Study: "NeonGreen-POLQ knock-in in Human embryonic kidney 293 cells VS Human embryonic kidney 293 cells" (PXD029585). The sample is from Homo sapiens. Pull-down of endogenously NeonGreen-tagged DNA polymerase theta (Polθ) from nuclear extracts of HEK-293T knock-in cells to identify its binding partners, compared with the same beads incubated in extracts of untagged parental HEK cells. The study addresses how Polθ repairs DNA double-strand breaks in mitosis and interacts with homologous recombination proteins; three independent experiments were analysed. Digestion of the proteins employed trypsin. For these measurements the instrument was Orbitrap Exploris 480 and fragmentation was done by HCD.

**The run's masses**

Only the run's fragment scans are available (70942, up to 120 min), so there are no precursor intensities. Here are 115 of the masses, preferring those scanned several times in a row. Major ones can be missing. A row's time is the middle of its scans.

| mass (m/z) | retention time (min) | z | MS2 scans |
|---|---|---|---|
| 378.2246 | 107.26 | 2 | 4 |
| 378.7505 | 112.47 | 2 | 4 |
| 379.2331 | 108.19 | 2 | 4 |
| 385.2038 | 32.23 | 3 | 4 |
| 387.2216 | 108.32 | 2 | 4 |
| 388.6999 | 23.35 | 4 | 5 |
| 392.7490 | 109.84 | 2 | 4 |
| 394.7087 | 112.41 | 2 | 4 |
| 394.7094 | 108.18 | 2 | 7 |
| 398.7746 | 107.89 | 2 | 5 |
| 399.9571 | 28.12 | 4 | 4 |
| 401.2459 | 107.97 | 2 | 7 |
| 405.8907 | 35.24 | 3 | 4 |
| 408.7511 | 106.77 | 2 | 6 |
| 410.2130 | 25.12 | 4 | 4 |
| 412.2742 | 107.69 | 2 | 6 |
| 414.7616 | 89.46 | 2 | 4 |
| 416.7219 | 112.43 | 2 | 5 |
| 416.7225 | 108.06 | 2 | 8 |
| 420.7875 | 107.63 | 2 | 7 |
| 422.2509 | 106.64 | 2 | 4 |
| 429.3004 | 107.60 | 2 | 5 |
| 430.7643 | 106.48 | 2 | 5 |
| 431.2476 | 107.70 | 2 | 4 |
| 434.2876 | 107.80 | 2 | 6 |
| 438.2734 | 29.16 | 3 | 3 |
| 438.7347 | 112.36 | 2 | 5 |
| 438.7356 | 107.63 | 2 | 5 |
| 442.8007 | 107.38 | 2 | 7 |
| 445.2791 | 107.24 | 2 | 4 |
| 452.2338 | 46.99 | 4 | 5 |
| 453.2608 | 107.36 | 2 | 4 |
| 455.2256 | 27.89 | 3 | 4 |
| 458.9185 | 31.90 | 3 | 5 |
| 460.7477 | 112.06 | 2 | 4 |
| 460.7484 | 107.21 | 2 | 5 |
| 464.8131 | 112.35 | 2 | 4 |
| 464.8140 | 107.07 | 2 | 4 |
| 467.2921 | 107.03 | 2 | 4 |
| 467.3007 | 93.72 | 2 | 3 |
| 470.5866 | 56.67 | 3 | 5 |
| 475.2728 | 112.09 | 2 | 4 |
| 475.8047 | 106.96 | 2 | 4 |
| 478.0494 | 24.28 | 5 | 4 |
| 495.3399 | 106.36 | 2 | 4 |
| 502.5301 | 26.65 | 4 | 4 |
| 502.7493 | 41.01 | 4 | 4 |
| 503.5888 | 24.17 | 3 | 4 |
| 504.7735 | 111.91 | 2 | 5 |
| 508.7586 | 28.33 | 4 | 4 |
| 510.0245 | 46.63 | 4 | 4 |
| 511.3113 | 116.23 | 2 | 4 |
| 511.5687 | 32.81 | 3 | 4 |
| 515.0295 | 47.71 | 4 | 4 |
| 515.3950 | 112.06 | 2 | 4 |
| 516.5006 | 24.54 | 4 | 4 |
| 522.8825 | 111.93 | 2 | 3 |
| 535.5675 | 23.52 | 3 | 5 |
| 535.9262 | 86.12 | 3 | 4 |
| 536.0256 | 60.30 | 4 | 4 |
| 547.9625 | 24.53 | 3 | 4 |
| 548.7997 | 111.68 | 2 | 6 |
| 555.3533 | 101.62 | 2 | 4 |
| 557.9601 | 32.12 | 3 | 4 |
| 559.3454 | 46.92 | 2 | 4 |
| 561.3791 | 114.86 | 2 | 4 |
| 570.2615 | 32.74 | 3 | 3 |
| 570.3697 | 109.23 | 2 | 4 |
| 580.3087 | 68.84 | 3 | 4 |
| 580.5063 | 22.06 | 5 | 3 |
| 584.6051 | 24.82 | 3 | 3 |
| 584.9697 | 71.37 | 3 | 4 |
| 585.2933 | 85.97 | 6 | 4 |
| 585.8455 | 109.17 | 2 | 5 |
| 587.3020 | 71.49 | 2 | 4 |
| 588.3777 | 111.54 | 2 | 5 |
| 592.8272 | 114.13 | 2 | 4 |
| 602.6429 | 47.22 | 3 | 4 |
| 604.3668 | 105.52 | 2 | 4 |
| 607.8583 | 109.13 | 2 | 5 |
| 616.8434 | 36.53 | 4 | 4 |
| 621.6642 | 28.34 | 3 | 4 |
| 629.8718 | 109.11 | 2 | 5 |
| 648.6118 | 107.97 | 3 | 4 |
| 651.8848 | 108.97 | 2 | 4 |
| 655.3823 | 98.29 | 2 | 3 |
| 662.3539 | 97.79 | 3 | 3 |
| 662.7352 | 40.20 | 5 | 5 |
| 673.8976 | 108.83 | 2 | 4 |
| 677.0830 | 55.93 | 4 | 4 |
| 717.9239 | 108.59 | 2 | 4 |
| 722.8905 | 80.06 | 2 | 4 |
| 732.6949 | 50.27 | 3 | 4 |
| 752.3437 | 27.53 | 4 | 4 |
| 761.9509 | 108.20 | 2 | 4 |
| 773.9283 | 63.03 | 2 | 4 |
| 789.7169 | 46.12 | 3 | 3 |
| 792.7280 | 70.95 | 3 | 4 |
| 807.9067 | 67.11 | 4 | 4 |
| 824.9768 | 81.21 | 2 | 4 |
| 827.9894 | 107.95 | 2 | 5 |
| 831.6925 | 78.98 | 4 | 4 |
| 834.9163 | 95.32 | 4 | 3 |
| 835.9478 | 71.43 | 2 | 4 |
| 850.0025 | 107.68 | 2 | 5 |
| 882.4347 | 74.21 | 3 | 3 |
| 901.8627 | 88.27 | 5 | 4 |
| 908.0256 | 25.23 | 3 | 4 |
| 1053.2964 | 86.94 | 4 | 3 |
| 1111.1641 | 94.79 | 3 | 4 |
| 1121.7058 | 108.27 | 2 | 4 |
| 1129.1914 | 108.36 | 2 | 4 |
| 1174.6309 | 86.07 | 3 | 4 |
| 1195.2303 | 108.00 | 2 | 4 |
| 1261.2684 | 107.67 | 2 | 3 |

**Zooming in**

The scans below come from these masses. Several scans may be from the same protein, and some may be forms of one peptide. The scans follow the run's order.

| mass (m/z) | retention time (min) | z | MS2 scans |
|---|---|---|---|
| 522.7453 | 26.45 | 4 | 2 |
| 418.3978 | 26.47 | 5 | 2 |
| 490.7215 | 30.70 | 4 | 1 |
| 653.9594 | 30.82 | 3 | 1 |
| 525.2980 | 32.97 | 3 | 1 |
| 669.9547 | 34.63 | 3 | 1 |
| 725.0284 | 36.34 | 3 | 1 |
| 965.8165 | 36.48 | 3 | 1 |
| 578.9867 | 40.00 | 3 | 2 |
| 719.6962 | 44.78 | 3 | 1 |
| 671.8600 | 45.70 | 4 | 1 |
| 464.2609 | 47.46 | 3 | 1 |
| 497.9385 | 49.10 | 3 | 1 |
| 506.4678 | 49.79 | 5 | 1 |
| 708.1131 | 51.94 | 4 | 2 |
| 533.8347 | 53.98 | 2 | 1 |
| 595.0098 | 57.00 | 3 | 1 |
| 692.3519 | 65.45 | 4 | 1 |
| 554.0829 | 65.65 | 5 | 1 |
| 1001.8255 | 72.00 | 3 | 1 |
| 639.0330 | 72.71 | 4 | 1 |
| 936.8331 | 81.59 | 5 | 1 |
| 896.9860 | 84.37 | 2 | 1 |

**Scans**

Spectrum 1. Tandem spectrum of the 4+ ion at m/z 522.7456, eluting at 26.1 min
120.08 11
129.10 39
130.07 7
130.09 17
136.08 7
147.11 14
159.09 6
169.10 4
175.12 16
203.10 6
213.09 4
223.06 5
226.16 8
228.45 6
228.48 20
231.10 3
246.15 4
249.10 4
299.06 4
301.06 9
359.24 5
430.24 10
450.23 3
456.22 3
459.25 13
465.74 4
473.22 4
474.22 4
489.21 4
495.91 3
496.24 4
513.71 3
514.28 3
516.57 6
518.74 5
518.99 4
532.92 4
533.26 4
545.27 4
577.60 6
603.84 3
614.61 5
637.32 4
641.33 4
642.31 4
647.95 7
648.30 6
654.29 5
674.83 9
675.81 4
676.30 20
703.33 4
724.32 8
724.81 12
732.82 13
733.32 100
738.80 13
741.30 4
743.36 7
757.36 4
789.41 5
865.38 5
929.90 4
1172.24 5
Fragment ions:
mz,ion
120.08,imm(F)
129.10,y1-H2O
130.09,y1-NH3
147.11,y1
450.23,y11(3+)
456.22,b4-H2O
474.22,b4
495.91,y12(3+)
496.24,y12(3+) M+1
545.27,y5
647.95,b16(3+)
674.83,y11(2+)
743.36,y12(2+)
865.38,y14(2+)
929.90,y15(2+)
Interpretation: KTEDEHFEFHSRPCPTK
Est. probability: 90%

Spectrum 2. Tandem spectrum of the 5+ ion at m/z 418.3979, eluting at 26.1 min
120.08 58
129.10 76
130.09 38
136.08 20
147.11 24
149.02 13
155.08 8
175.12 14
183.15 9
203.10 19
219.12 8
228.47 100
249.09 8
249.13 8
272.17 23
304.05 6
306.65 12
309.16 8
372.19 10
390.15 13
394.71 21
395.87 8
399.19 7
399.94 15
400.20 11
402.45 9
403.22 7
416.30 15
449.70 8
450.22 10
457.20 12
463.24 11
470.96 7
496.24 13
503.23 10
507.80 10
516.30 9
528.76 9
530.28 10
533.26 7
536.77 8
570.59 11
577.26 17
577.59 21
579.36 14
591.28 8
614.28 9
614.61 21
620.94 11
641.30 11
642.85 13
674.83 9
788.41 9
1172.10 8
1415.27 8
Same neutral mass as scan 1, at another charge and at about the same time. The peaks in common include scan 1's y1, y11(2+) and y11(3+).
Fragment ions:
mz,ion
120.08,imm(F)
129.10,y1-H2O
130.09,y1-NH3
147.11,y1
309.16,y8(3+)
394.71,y7(2+)
450.22,y11(3+)
457.20,b4-NH3
463.24,y8(2+)
536.77,y9(2+)
577.26,y14(3+)
577.59,y14(3+) M+1
614.28,b15(3+)
674.83,y11(2+)
788.41,y7
Interpretation: KTEDEHFEFHSRPCPTK
Est. probability: 90%

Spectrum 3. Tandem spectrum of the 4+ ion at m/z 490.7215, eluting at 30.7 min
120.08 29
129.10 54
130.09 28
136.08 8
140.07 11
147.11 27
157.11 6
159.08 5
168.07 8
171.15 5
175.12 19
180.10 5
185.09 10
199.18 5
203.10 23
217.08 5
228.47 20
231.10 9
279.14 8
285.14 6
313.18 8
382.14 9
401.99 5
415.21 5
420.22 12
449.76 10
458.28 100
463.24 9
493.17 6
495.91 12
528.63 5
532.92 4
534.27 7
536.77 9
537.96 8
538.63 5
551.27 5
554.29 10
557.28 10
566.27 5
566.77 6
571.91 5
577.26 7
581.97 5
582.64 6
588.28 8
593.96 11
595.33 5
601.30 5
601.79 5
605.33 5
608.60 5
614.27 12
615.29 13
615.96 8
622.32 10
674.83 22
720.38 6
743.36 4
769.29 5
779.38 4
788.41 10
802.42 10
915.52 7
Against scan 2, this peptide measures about 128.10 Da lighter. Shared peaks include scan 2's y1, y7, y8(2+), y9(2+), y11(2+) and y14(3+).
Fragment ions:
mz,ion
120.08,imm(F)
129.10,y1-H2O
130.09,y1-NH3
147.11,y1
203.10,a2
231.10,b2
382.14,internal-DEH
463.24,y8(2+)
495.91,y12(3+)
536.77,y9(2+)
577.26,y14(3+)
601.30,y10(2+)
674.83,y11(2+)
743.36,y12(2+)
788.41,y7
Interpretation: TEDEHFEFHSRPCPTK
Est. probability: 99%

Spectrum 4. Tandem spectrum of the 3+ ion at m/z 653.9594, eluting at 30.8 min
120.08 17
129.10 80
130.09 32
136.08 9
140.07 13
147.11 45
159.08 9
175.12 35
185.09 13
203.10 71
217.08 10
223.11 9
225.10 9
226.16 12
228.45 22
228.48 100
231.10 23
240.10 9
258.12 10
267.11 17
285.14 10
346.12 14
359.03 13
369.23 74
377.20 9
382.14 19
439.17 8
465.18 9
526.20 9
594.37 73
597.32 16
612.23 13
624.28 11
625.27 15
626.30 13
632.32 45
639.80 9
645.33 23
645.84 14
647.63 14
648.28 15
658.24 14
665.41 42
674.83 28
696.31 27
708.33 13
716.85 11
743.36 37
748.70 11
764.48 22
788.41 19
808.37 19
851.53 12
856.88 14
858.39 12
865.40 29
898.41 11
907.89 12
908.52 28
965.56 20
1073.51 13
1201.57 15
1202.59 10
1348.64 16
The same neutral mass as scan 3, at another charge and at about the same time. The peaks in common include that scan's b2, y1, y7, y11(2+) and y12(2+).
Fragment ions:
mz,ion
120.08,imm(F)
129.10,y1-H2O
130.09,y1-NH3
147.11,y1
203.10,a2
231.10,b2
346.12,b3
612.23,b5
648.28,prec-NH3(3+)
674.83,y11(2+)
743.36,y12(2+)
788.41,y7
856.88,y14-NH3(2+)
865.40,y14(2+)
1201.57,y10
1348.64,y11
Interpretation: TEDEHFEFHSRPCPTK
Est. probability: 90%

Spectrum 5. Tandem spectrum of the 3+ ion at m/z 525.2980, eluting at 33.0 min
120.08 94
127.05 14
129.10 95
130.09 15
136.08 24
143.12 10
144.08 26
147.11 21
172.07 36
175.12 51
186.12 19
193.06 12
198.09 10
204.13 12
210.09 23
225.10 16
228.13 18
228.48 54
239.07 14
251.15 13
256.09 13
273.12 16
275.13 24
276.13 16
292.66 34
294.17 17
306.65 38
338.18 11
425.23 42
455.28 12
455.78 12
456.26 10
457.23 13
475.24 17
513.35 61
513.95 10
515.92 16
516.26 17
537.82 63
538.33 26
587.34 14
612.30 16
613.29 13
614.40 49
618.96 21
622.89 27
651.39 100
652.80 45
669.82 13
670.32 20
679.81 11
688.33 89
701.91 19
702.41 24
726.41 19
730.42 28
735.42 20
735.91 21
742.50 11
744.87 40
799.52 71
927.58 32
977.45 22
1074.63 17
Fragment ions:
mz,ion
120.08,imm(F)
129.10,y1-H2O
130.09,y1-NH3
144.08,a2
147.11,y1
172.07,b2
186.12,internal-GK
228.13,internal-GGL
256.09,b3-NH3
273.12,b3
276.13,internal-FQ
455.28,y8-H2O(2+)
455.78,y8-NH3(2+)
513.35,y4
537.82,y9(2+)
614.40,y5
651.39,y12(2+)
701.91,y13(2+)
702.41,y13(2+) M+1
730.42,y14(2+)
742.50,y6
799.52,y7
927.58,y8
1074.63,y9
Interpretation: NGTGGLFQGKTPLRK
Est. probability: 99%

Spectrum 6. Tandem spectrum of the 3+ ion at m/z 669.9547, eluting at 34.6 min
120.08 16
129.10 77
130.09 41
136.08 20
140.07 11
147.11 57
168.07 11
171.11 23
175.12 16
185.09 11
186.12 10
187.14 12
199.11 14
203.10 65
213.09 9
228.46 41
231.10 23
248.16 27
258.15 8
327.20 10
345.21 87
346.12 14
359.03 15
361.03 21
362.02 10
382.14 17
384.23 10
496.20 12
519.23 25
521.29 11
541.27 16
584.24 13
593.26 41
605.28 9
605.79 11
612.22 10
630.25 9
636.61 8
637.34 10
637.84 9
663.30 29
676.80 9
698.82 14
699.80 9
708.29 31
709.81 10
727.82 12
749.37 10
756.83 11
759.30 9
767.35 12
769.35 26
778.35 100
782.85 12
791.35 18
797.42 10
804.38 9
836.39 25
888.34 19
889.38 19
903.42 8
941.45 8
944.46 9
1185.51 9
Relative to scan 3, this peptide measures about 47.99 Da heavier. The peaks in common include that scan's b2 and y1. Shifted by that mass, divided by the ion's charge: scan 3's y7 to 836.39, y11(2+) to 698.82, y12(2+) to 767.35.
Fragment ions:
mz,ion
120.08,imm(F)
129.10,y1-H2O
130.09,y1-NH3
147.11,y1
171.11,internal-PT-CO
199.11,internal-PT
203.10,a2
213.09,b2-H2O
231.10,b2
248.16,y2
327.20,y3-H2O
345.21,y3
346.12,b3
382.14,internal-DEH
496.20,y4
584.24,a5
593.26,y5
612.22,b5
630.25,b10(2+)
698.82,y11(2+)
749.37,y6
756.83,b12(2+)
759.30,b6
767.35,y12(2+)
836.39,y7
888.34,b7
889.38,y14(2+)
Interpretation: TEDEHFEFHSRPC[+47.9847]PTK
Est. probability: 90%

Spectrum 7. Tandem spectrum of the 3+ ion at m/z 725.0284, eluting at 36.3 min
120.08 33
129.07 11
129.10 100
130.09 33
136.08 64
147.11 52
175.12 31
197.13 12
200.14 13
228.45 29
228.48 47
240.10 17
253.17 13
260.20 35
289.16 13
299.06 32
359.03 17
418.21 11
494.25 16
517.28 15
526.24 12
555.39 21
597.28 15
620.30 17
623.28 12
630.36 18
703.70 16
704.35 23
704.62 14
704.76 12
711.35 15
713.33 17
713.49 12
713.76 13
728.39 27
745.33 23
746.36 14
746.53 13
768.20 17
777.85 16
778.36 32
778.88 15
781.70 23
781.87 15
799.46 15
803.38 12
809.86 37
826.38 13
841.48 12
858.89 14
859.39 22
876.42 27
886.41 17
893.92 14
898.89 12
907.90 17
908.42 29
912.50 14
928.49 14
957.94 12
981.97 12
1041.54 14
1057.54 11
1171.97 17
Fragment ions:
mz,ion
129.10,y1-H2O
130.09,y1-NH3
147.11,y1
253.17,b2-NH3
260.20,y2
494.25,b8(2+)
555.39,y5
745.33,b12(2+)
799.46,y7
809.86,b13(2+)
898.89,b15-H2O(2+)
907.90,b15(2+)
928.49,y8
1057.54,y9
Interpretation: IRM[+15.9949]PTKEDEEEDEPVVIK
Est. probability: 99%

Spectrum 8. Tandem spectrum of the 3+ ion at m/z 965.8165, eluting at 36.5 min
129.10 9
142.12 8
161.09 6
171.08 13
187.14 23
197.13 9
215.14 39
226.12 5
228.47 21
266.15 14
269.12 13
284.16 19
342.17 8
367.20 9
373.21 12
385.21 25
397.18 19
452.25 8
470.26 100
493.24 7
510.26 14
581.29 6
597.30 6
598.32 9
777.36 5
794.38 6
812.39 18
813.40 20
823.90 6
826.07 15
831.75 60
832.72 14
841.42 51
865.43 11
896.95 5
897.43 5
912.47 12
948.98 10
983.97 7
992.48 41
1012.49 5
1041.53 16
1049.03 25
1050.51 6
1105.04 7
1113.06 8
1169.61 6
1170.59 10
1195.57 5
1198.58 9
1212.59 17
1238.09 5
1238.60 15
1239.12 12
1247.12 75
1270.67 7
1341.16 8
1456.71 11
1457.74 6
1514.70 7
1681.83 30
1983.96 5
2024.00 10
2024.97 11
Fragment ions:
mz,ion
129.10,y1-H2O
187.14,a2
197.13,b2-H2O
215.14,b2
226.12,internal-QP
269.12,internal-PGN
284.16,b3-H2O
373.21,y3
385.21,b4-H2O
397.18,internal-PGNQ
452.25,y4-H2O
470.26,y4
510.26,internal-PGNQI
581.29,y5-NH3
597.30,internal-PGNQIS
598.32,y5
813.40,y7
841.42,y15(2+)
865.43,y24(3+)
896.95,y16-NH3(2+)
912.47,b9
948.98,y17(2+)
983.97,b19-NH3(2+)
992.48,b19(2+)
1041.53,y9
1049.03,y19(2+)
1113.06,y20(2+)
1169.61,y10
1198.58,y22(2+)
1238.09,y23-H2O(2+)
1238.60,y23-NH3(2+)
1247.12,y23(2+)
1270.67,y11
1341.16,y25(2+)
1456.71,y13
1681.83,y15
1983.96,b19
Interpretation: LTSTPGNQISSQPQGETKEVSQQPPEK
Est. probability: 99%

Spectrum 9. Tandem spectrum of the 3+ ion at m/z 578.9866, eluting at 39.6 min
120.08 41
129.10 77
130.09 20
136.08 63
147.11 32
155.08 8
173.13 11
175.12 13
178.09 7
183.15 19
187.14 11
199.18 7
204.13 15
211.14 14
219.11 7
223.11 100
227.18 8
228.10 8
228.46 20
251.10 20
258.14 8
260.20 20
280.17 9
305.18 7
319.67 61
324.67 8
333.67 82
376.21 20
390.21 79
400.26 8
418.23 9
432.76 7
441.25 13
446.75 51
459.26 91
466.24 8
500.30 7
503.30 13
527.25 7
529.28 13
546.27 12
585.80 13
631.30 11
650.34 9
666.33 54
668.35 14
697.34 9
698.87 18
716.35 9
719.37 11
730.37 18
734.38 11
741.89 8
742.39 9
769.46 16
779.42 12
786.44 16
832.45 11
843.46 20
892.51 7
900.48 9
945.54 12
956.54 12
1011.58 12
Fragment ions:
mz,ion
120.08,b2-NH3(2+)
129.10,y1-H2O
130.09,y1-NH3
147.11,y1
155.08,internal-PG
199.18,internal-LL-CO
204.13,y2
227.18,internal-LL
305.18,y3
324.67,b6-H2O(2+)
333.67,b6(2+)
390.21,b7(2+)
441.25,y5-H2O
446.75,b8(2+)
459.26,y5
529.28,b5
631.30,y7
666.33,b6
730.37,y8
779.42,b7
843.46,y9
956.54,y10
Interpretation: VRGESHLLLVGDPGTGK
Est. probability: 99%

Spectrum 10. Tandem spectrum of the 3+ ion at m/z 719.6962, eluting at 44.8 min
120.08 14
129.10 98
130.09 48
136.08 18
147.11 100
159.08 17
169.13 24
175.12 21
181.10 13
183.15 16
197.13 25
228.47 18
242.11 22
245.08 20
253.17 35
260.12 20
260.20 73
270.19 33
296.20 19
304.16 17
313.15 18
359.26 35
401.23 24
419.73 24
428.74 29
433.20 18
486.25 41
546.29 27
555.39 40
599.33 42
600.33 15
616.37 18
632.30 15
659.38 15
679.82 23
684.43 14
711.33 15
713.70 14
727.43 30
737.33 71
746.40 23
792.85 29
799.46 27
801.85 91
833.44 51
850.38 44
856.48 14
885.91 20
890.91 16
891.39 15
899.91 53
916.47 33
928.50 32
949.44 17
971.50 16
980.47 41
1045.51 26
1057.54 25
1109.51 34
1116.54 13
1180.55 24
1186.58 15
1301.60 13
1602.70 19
Compared with scan 7, this peptide measures about 16.00 Da lighter. The peaks in common include scan 7's y1, y2, y5, y7, y8 and y9. Moved by the same mass, divided by the ion's charge: scan 7's b8(2+) to 486.25, b12(2+) to 737.33, b13(2+) to 801.85, b15(2+) to 899.91.
Fragment ions:
mz,ion
129.10,y1-H2O
130.09,y1-NH3
147.11,y1
169.13,internal-PV-CO
197.13,internal-PV
245.08,internal-ED
253.17,b2-NH3
260.20,y2
270.19,b2
296.20,internal-PVV
359.26,y3
401.23,b3
419.73,b7-H2O(2+)
428.74,b7(2+)
486.25,b8(2+)
555.39,y5
599.33,b5
679.82,b11(2+)
684.43,y6
713.70,prec-H2O(3+)
727.43,b6
737.33,b12(2+)
792.85,b13-H2O(2+)
799.46,y7
801.85,b13(2+)
850.38,b14(2+)
856.48,b7
890.91,b15-H2O(2+)
891.39,b15-NH3(2+)
899.91,b15(2+)
928.50,y8
949.44,b16(2+)
971.50,b8
1057.54,y9
1186.58,y10
1301.60,y11
1602.70,b13
Interpretation: IRMPTKEDEEEDEPVVIK
Est. probability: 99%
Probable co-eluting peptide: TGTAEM[+15.9949]SSILEER (2+, m/z 720.34): b2 159.08, y1 175.12, b3 260.12, y2 304.16, y3 433.20, y4 546.29, y6 746.40, y7 833.44, y8 980.47, y9 1109.51, y10 1180.55

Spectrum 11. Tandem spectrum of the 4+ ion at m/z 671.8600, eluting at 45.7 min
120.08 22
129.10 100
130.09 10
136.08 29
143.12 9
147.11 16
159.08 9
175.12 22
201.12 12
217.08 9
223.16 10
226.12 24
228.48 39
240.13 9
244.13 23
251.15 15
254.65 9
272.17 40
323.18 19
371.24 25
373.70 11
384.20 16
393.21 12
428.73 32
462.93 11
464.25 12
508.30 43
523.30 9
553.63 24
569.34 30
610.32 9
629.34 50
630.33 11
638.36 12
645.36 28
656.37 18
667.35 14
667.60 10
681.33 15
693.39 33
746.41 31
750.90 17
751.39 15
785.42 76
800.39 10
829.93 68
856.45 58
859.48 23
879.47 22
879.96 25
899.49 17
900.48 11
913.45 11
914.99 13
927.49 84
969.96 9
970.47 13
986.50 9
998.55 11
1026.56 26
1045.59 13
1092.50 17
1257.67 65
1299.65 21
Fragment ions:
mz,ion
159.08,internal-SA
175.12,y1
217.08,internal-SE
244.13,internal-DK
254.65,y4(2+)
272.17,y2
323.18,y5(2+)
371.24,y3
373.70,y6(2+)
384.20,b7-H2O(2+)
393.21,b7(2+)
428.73,b8(2+)
464.25,b9(2+)
508.30,y4
523.30,y9(2+)
553.63,y15(3+)
569.34,b5
610.32,y17(3+)
629.34,y11(2+)
638.36,b6-H2O
645.36,y5
656.37,b6
667.35,prec-H2O(4+)
667.60,prec-NH3(4+)
693.39,y12(2+)
746.41,y6
750.90,y13(2+)
785.42,b7
829.93,y15(2+)
856.45,b8
859.48,y7
879.47,y16(2+)
899.49,a9
914.99,y17(2+)
927.49,b9
1026.56,b10
1045.59,y9
1257.67,y11
1299.65,b13
Interpretation: RLALDSEAAVSADKPDSVLTHHVPR
Est. probability: 99%

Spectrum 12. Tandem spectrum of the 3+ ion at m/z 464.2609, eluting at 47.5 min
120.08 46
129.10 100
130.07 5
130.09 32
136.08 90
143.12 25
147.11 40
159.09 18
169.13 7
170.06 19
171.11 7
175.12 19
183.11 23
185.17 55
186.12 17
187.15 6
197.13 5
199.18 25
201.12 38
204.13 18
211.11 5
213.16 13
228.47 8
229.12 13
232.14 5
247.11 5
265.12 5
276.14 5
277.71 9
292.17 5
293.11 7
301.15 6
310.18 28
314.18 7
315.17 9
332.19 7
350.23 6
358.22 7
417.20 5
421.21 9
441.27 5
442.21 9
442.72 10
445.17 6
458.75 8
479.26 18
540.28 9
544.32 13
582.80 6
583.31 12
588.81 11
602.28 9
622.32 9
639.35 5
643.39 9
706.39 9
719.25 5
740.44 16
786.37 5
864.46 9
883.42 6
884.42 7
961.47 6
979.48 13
Fragment ions:
mz,ion
120.08,imm(F)
129.10,y1-H2O
130.09,y1-NH3
147.11,y1
186.12,y2-H2O
199.18,a2
204.13,y2
301.15,internal-GKN[+0.9840]
314.18,y3-H2O
315.17,y3-NH3
332.19,y3
479.26,y4
582.80,y12(2+)
639.35,y13(2+)
706.39,y7
864.46,y9
961.47,y10-H2O
979.48,y10
Interpretation: LLGKN[+0.9840]GTGGLFQGK
Est. probability: 98%

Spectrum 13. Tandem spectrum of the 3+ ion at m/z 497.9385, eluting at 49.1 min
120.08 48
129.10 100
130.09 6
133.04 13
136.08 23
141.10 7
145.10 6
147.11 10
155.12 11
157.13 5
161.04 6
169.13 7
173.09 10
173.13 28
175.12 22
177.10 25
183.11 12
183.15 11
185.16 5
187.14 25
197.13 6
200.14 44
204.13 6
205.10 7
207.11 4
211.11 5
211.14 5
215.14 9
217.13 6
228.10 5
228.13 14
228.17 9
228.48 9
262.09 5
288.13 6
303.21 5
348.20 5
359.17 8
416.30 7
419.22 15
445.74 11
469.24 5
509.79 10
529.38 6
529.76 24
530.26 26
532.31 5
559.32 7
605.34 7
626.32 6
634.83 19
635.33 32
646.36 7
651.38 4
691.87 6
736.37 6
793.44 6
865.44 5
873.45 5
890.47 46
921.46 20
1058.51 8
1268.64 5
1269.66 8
Fragment ions:
mz,ion
120.08,imm(F)
129.10,y1-H2O
130.09,y1-NH3
133.04,a2
147.11,y1
161.04,b2
204.13,y2
262.09,b3
359.17,internal-PFN
419.22,y4
445.74,y8(2+)
509.79,y9(2+)
532.31,y5
559.32,y10(2+)
646.36,y6
873.45,y8-NH3
890.47,y8
Interpretation: GCTIVKPFNLSQGK
Est. probability: 99%

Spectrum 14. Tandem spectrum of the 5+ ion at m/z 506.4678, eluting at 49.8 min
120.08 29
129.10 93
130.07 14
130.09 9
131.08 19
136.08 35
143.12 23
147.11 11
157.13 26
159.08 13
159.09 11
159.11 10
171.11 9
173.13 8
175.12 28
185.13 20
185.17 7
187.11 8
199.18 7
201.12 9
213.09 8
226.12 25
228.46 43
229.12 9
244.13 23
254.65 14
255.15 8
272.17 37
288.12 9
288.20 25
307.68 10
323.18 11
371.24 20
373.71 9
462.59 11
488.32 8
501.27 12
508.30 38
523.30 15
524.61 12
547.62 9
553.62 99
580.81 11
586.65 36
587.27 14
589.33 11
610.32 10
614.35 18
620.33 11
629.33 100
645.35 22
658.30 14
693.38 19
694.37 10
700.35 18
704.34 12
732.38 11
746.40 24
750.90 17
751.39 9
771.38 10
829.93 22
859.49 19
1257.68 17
Relative to scan 11, the neutral mass is about 156.11 Da lighter. Recurring here: scan 11's y9(2+), y11, y11(2+), y12(2+), y13(2+), y15(2+), y15(3+) and y17(3+). Moved by the same mass: scan 11's b8 to 700.35 (b7 here), b9 to 771.38 (b8 here).
Fragment ions:
mz,ion
131.08,internal-SA-CO
143.12,internal-AV-CO
157.13,a2
159.08,internal-SA
159.11,internal-VS-CO
171.11,internal-AV
175.12,y1
185.13,b2
187.11,internal-VS
201.12,internal-LD-CO
213.09,internal-PD
229.12,internal-LD
244.13,internal-DK
254.65,y4(2+)
255.15,y2-NH3
272.17,y2
288.12,internal-SEA
323.18,y5(2+)
371.24,y3
373.71,y6(2+)
462.59,y12(3+)
508.30,y4
523.30,y9(2+)
524.61,y14(3+)
553.62,y15(3+)
580.81,y10(2+)
586.65,y16(3+)
610.32,y17(3+)
620.33,y11-H2O(2+)
629.33,y11(2+)
645.35,y5
693.38,y12(2+)
700.35,b7
746.40,y6
750.90,y13(2+)
771.38,b8
829.93,y15(2+)
859.49,y7
1257.68,y11
Interpretation: LALDSEAAVSADKPDSVLTHHVPR
Est. probability: 99%

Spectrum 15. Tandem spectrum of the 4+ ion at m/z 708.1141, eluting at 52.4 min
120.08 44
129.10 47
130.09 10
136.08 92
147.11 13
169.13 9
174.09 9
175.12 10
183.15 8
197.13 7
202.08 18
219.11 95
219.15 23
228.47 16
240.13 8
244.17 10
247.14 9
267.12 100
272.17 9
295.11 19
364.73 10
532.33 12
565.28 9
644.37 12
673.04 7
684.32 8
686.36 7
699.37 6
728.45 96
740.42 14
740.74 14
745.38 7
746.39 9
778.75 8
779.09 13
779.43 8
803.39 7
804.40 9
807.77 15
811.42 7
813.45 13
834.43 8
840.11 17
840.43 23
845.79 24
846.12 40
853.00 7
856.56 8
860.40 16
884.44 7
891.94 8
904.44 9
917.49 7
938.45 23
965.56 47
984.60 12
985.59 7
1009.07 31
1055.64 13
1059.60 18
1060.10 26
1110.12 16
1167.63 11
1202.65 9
Fragment ions:
mz,ion
120.08,imm(F)
136.08,imm(Y)
169.13,internal-PV-CO
174.09,internal-NS-CO
175.12,y1
197.13,internal-PV
202.08,internal-NS
219.15,internal-VF-CO
247.14,internal-VF
267.12,a2
272.17,y2
295.11,b2
364.73,y6(2+)
532.33,y4
673.04,y17(3+)
728.45,y6
740.42,y19(3+)
778.75,y20(3+)
779.09,y20(3+) M+1
807.77,y21(3+)
845.79,y22(3+)
846.12,y22(3+) M+1
965.56,y16(2+)
984.60,y8
1009.07,y17(2+)
1055.64,y9
1059.60,y18(2+)
1060.10,y18(2+) M+1
1110.12,y19(2+)
1167.63,y20(2+)
1202.65,y21-NH3(2+)
Interpretation: YMNSDTTSPELREHLAQKPVFLPR
Est. probability: 99%

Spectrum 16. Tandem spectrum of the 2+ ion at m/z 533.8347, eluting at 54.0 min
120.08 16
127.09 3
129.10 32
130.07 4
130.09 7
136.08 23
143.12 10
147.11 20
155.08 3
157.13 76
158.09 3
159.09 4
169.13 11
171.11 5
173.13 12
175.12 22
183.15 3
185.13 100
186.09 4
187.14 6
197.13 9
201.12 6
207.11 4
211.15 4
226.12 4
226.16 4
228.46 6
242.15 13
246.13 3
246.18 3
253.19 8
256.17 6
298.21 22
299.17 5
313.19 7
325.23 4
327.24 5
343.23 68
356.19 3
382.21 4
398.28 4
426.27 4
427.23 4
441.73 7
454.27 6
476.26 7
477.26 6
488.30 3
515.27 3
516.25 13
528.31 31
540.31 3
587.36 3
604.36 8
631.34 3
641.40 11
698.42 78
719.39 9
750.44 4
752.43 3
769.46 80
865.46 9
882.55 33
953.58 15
Fragment ions:
mz,ion
129.10,y1-H2O
130.09,y1-NH3
143.12,internal-GI-CO
147.11,y1
157.13,a2
158.09,internal-GQ-CO
169.13,internal-PV-CO
171.11,internal-GI
185.13,b2
186.09,internal-GQ
197.13,internal-PV
226.12,internal-QP
242.15,internal-LAG
246.18,y2
256.17,internal-ALA
298.21,b3
299.17,internal-IGQ
313.19,internal-ALAG
325.23,y3-H2O
343.23,y3
356.19,internal-GIGQ
382.21,internal-GQPV
398.28,a5
426.27,b5
454.27,y4-NH3
528.31,y5
641.40,y6
698.42,y7
752.43,y8-NH3
769.46,y8
882.55,y9
953.58,y10
Interpretation: LALAGIGQPVK
Est. probability: 99%

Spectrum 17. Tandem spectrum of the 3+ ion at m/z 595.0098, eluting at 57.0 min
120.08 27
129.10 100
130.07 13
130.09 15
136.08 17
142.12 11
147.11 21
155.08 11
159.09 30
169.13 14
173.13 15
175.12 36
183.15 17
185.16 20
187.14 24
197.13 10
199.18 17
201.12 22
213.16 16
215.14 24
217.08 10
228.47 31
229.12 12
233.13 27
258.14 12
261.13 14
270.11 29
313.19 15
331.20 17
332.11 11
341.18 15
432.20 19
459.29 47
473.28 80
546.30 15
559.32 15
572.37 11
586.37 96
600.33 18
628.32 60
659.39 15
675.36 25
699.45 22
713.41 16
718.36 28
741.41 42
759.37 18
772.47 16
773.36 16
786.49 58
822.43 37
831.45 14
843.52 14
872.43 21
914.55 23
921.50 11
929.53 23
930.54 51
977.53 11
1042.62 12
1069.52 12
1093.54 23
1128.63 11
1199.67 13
Fragment ions:
mz,ion
129.10,y1-H2O
130.09,y1-NH3
147.11,y1
432.20,b4
459.29,y4
572.37,y5
600.33,a6
628.32,b6
713.41,a7
741.41,b7
929.53,y8
1042.62,y9
Interpretation: RCATPVIIDEILPSKK
Est. probability: 90%

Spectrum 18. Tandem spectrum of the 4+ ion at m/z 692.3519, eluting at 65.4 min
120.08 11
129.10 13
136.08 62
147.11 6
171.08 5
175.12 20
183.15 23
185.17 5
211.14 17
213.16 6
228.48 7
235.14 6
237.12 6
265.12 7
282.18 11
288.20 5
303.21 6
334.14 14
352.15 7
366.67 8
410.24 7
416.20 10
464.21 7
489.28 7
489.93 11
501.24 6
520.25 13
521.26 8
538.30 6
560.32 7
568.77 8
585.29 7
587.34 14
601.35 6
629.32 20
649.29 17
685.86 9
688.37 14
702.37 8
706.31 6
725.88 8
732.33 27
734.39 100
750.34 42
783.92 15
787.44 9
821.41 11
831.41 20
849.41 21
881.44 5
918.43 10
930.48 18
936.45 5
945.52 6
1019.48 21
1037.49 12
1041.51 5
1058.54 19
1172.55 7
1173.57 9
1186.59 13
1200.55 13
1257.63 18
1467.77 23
Fragment ions:
mz,ion
120.08,imm(F)
136.08,imm(Y)
175.12,y1
183.15,internal-PL-CO
211.14,internal-PL
237.12,internal-TY-CO
265.12,internal-TY
282.18,internal-PLA
303.21,y2
334.14,internal-STY-H2O
352.15,internal-STY
366.67,b6-H2O(2+)
410.24,internal-PLAQ
416.20,y6(2+)
489.93,y12(3+)
520.25,b4
521.26,y8-NH3(2+)
538.30,internal-PLAQQ
585.29,y9-NH3(2+)
587.34,y4
629.32,y10(2+)
649.29,b5
685.86,y11(2+)
702.37,y5
725.88,y12-NH3(2+)
732.33,b6-H2O
734.39,y12(2+)
750.34,b6
783.92,y13(2+)
821.41,a7
831.41,y6
849.41,b7
918.43,b8-H2O
930.48,y7
936.45,b8
1019.48,b9-H2O
1037.49,b9
1041.51,y8-NH3
1058.54,y8
1172.55,a10
1173.57,a10 M+1
1186.59,y9
1200.55,b10
1257.63,y10
1467.77,y12
Interpretation: RTFDETVSTYVPLAQQVEDFHKR
Est. probability: 99%

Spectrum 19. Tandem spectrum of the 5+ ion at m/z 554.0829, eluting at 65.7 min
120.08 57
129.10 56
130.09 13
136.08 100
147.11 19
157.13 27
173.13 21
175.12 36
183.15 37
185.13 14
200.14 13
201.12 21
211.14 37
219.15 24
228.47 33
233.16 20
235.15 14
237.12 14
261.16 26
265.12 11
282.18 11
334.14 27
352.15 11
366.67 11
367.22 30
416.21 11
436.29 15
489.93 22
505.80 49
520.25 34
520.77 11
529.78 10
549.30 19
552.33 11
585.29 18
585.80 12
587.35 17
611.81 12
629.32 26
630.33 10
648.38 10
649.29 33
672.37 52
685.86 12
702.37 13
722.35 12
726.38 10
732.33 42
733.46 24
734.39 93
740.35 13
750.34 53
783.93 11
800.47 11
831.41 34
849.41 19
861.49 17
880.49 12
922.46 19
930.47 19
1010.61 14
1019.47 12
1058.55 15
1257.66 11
The same neutral mass as scan 18, at another charge and at about the same time. Recurring here: scan 18's y6(2+), y7, y8, y10(2+), y11(2+), y12(2+), y12(3+) and y13(2+).
Fragment ions:
mz,ion
120.08,imm(F)
136.08,imm(Y)
157.13,internal-LA-CO
173.13,internal-TV-CO
175.12,y1
183.15,internal-PL-CO
185.13,internal-LA
201.12,internal-TV
211.14,internal-PL
237.12,internal-TY-CO
265.12,internal-TY
282.18,internal-PLA
334.14,internal-STY-H2O
352.15,internal-STY
366.67,b6-H2O(2+)
416.21,y6(2+)
489.93,y12(3+)
520.25,b4
520.77,y8-H2O(2+)
529.78,y8(2+)
585.29,y9-NH3(2+)
587.35,y4
629.32,y10(2+)
649.29,b5
685.86,y11(2+)
702.37,y5
732.33,b6-H2O
734.39,y12(2+)
750.34,b6
783.93,y13(2+)
831.41,y6
849.41,b7
930.47,y7
1019.47,b9-H2O
1058.55,y8
Interpretation: RTFDETVSTYVPLAQQVEDFHKR
Est. probability: 99%

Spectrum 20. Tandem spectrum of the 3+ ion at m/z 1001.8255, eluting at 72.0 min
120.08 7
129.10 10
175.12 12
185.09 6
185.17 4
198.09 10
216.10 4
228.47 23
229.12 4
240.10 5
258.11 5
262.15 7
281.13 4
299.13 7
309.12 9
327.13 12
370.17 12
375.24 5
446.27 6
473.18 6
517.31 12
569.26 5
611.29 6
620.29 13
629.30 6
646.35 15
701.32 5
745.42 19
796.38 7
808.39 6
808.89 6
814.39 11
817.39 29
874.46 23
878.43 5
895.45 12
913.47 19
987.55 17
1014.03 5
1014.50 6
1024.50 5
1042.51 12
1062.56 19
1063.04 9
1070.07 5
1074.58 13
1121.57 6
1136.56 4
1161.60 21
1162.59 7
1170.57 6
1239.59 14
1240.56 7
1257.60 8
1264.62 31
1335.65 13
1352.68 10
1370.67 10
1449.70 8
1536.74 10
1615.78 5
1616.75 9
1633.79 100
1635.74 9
Fragment ions:
mz,ion
175.12,y1
185.09,internal-PS
198.09,internal-QS-H2O
216.10,internal-QS
229.12,internal-VE
240.10,internal-EQ-H2O
258.11,internal-EQ
262.15,y2
281.13,internal-PSN-H2O
299.13,internal-PSN
370.17,internal-PSNA
375.24,y3
446.27,y4
473.18,internal-PSNAC
517.31,y5
569.26,b5-H2O
620.29,b11-H2O(2+)
629.30,b11(2+)
646.35,y6
701.32,b6
745.42,y7
796.38,b7-H2O
808.39,y16-H2O(2+)
808.89,y16-NH3(2+)
814.39,b7
817.39,y16(2+)
874.46,y8
895.45,b8-H2O
913.47,b8
987.55,y9
1024.50,b9-H2O
1042.51,b9
1074.58,y10
1161.60,y11
1170.57,b10
1239.59,b11-H2O
1240.56,b11-NH3
1257.60,b11
1264.62,y12
1335.65,y13
1352.68,b12-H2O
1370.67,b12
1449.70,y14
1536.74,y15
1615.78,y16-H2O
1616.75,y16-NH3
1633.79,y16
Interpretation: EAEKENLVEQSIPSNACSSLEVEAAISR
Est. probability: 99%

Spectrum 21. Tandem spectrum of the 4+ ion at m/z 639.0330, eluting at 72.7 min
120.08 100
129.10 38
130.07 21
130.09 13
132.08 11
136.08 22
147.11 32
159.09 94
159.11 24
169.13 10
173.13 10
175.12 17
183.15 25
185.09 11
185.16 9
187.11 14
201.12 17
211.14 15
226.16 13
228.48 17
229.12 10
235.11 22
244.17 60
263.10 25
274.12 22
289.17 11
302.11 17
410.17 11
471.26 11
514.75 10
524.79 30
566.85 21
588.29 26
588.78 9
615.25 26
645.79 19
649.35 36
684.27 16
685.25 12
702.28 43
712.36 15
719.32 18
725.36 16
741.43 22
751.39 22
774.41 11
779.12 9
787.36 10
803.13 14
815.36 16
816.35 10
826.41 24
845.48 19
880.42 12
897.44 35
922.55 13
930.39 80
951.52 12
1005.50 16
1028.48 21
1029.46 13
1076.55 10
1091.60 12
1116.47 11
Fragment ions:
mz,ion
120.08,imm(F)
129.10,y1-H2O
130.09,y1-NH3
147.11,y1
159.09,imm(W)
173.13,internal-SL-CO
187.11,y3(2+)
201.12,internal-SL
226.16,y2-H2O
229.12,internal-LD
235.11,internal-FD-CO
244.17,y2
263.10,internal-FD
274.12,internal-DW-CO
302.11,internal-DW
410.17,internal-FDF
514.75,y9(2+)
615.25,b5
645.79,y11(2+)
684.27,b6-H2O
685.25,b6-NH3
702.28,b6
719.32,y12(2+)
725.36,y6
815.36,b7
826.41,y7
880.42,y8-NH3
897.44,y8
930.39,b8
1028.48,y9
1116.47,b9
Interpretation: NNRDDSLDWFDFMATHQSEPK
Est. probability: 99%

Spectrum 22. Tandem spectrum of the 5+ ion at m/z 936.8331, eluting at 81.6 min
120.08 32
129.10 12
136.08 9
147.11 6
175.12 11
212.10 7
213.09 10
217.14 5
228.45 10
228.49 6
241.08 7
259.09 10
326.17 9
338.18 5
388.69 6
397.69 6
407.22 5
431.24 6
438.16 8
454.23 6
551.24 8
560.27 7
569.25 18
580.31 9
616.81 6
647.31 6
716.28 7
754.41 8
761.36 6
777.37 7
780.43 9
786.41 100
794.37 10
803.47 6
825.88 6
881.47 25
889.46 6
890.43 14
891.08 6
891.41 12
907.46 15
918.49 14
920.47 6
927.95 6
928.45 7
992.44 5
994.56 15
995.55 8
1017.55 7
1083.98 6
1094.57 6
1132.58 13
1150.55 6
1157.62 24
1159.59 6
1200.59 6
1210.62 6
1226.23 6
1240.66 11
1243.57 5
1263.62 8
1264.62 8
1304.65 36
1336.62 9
Fragment ions:
mz,ion
120.08,imm(F)
129.10,y1-H2O
147.11,y1
326.17,internal-IPD
388.69,b6-H2O(2+)
397.69,b6(2+)
454.23,b7(2+)
560.27,b9(2+)
616.81,b10(2+)
647.31,b5
761.36,y14(2+)
794.37,b6
803.47,y8
825.88,y15(2+)
889.46,b7-H2O
890.43,b7-NH3
907.46,b7
918.49,y9
1017.55,y10
1083.98,y19(2+)
1132.58,y11
1150.55,b19(2+)
1226.23,y32(3+)
1263.62,y12
1264.62,y12 M+1
Interpretation: QIMHHFIPDLLFAQRGDLS[+79.9663]DVEEEEEEEMDVDEATGAVKK
Est. probability: 70%

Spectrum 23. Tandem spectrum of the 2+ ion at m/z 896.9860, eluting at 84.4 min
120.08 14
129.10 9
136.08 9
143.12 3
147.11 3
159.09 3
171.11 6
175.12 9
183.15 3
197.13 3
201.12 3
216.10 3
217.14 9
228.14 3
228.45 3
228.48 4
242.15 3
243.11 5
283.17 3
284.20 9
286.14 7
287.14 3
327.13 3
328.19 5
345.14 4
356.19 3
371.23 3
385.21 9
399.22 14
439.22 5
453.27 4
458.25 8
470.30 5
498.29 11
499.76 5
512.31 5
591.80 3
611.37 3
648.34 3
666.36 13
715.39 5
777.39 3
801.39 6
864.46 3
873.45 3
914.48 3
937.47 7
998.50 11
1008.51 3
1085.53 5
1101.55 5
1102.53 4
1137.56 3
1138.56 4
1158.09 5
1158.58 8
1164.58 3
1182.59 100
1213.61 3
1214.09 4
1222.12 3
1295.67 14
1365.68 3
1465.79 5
Fragment ions:
mz,ion
143.12,internal-IG-CO
159.09,imm(W)
171.11,internal-IG
175.12,y1
197.13,internal-VP
284.20,internal-IGL
286.14,internal-DIG
328.19,b3
345.14,internal-GETG
385.21,b4
399.22,internal-DIGL
458.25,y3
498.29,b5
499.76,y9(2+)
591.80,y11(2+)
611.37,b6
648.34,y12(2+)
715.39,y6
998.50,y9
1085.53,y10
1164.58,y11-H2O
1182.59,y11
1295.67,y12
1465.79,y14
Interpretation: VDIGLLPSPGETGVPWR
Est. probability: 99%

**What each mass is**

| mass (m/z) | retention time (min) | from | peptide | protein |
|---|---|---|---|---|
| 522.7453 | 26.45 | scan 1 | KTEDEHFEFHSRPCPTK | TPX2 |
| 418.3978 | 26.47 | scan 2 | KTEDEHFEFHSRPCPTK | TPX2 |
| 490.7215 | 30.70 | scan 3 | TEDEHFEFHSRPCPTK | TPX2 |
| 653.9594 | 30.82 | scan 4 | TEDEHFEFHSRPCPTK | TPX2 |
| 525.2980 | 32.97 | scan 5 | NGTGGLFQGKTPLRK | TPX2 |
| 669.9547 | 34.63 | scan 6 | TEDEHFEFHSRPC[+47.9847]PTK | TPX2 |
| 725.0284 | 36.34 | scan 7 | IRM[+15.9949]PTKEDEEEDEPVVIK | TPX2 |
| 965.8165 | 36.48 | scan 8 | LTSTPGNQISSQPQGETKEVSQQPPEK | MCM9 |
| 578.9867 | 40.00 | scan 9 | VRGESHLLLVGDPGTGK | MCM9 |
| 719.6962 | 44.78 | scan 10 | IRMPTKEDEEEDEPVVIK | TPX2 |
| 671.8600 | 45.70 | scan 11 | RLALDSEAAVSADKPDSVLTHHVPR | MCM9 |
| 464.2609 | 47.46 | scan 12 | LLGKN[+0.9840]GTGGLFQGK | TPX2 |
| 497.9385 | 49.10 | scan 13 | GCTIVKPFNLSQGK | TPX2 |
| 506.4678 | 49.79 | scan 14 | LALDSEAAVSADKPDSVLTHHVPR | MCM9 |
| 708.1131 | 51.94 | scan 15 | YMNSDTTSPELREHLAQKPVFLPR | SIN3A |
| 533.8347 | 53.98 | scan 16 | LALAGIGQPVK | TPX2 |
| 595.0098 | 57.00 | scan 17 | RCATPVIIDEILPSKK | TPX2 |
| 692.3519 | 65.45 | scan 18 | RTFDETVSTYVPLAQQVEDFHKR | TPX2 |
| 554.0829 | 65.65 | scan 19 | RTFDETVSTYVPLAQQVEDFHKR | TPX2 |
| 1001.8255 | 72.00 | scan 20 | EAEKENLVEQSIPSNACSSLEVEAAISR | TPX2 |
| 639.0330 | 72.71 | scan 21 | NNRDDSLDWFDFMATHQSEPK | MCM9 |
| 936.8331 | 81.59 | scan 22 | QIMHHFIPDLLFAQRGDLS[+79.9663]DVEEEEEEEMDVDEATGAVKK (uncertain) | SIN3A, if the peptide is right |
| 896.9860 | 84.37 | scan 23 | VDIGLLPSPGETGVPWR | MCM9 |

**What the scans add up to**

- Scans 1, 2, 3, 4, 5, 6, 7, 10, 12, 13, 16, 17, 18, 19 and 20: 10 peptides of Targeting protein for Xklp2 (TPX2, Q9ULW0). These scans cover residues 45-63, 84-111, 144-159, 238-248, 300-313, 315-337, 449-465 and 495-512 of its 747 residues.
- Scans 8, 9, 11, 14, 21 and 23: 6 peptides of DNA helicase MCM9 (MCM9, Q9NXL9). These scans cover residues 342-358, 736-756, 795-811, 822-846 and 974-1000 of its 1143 residues.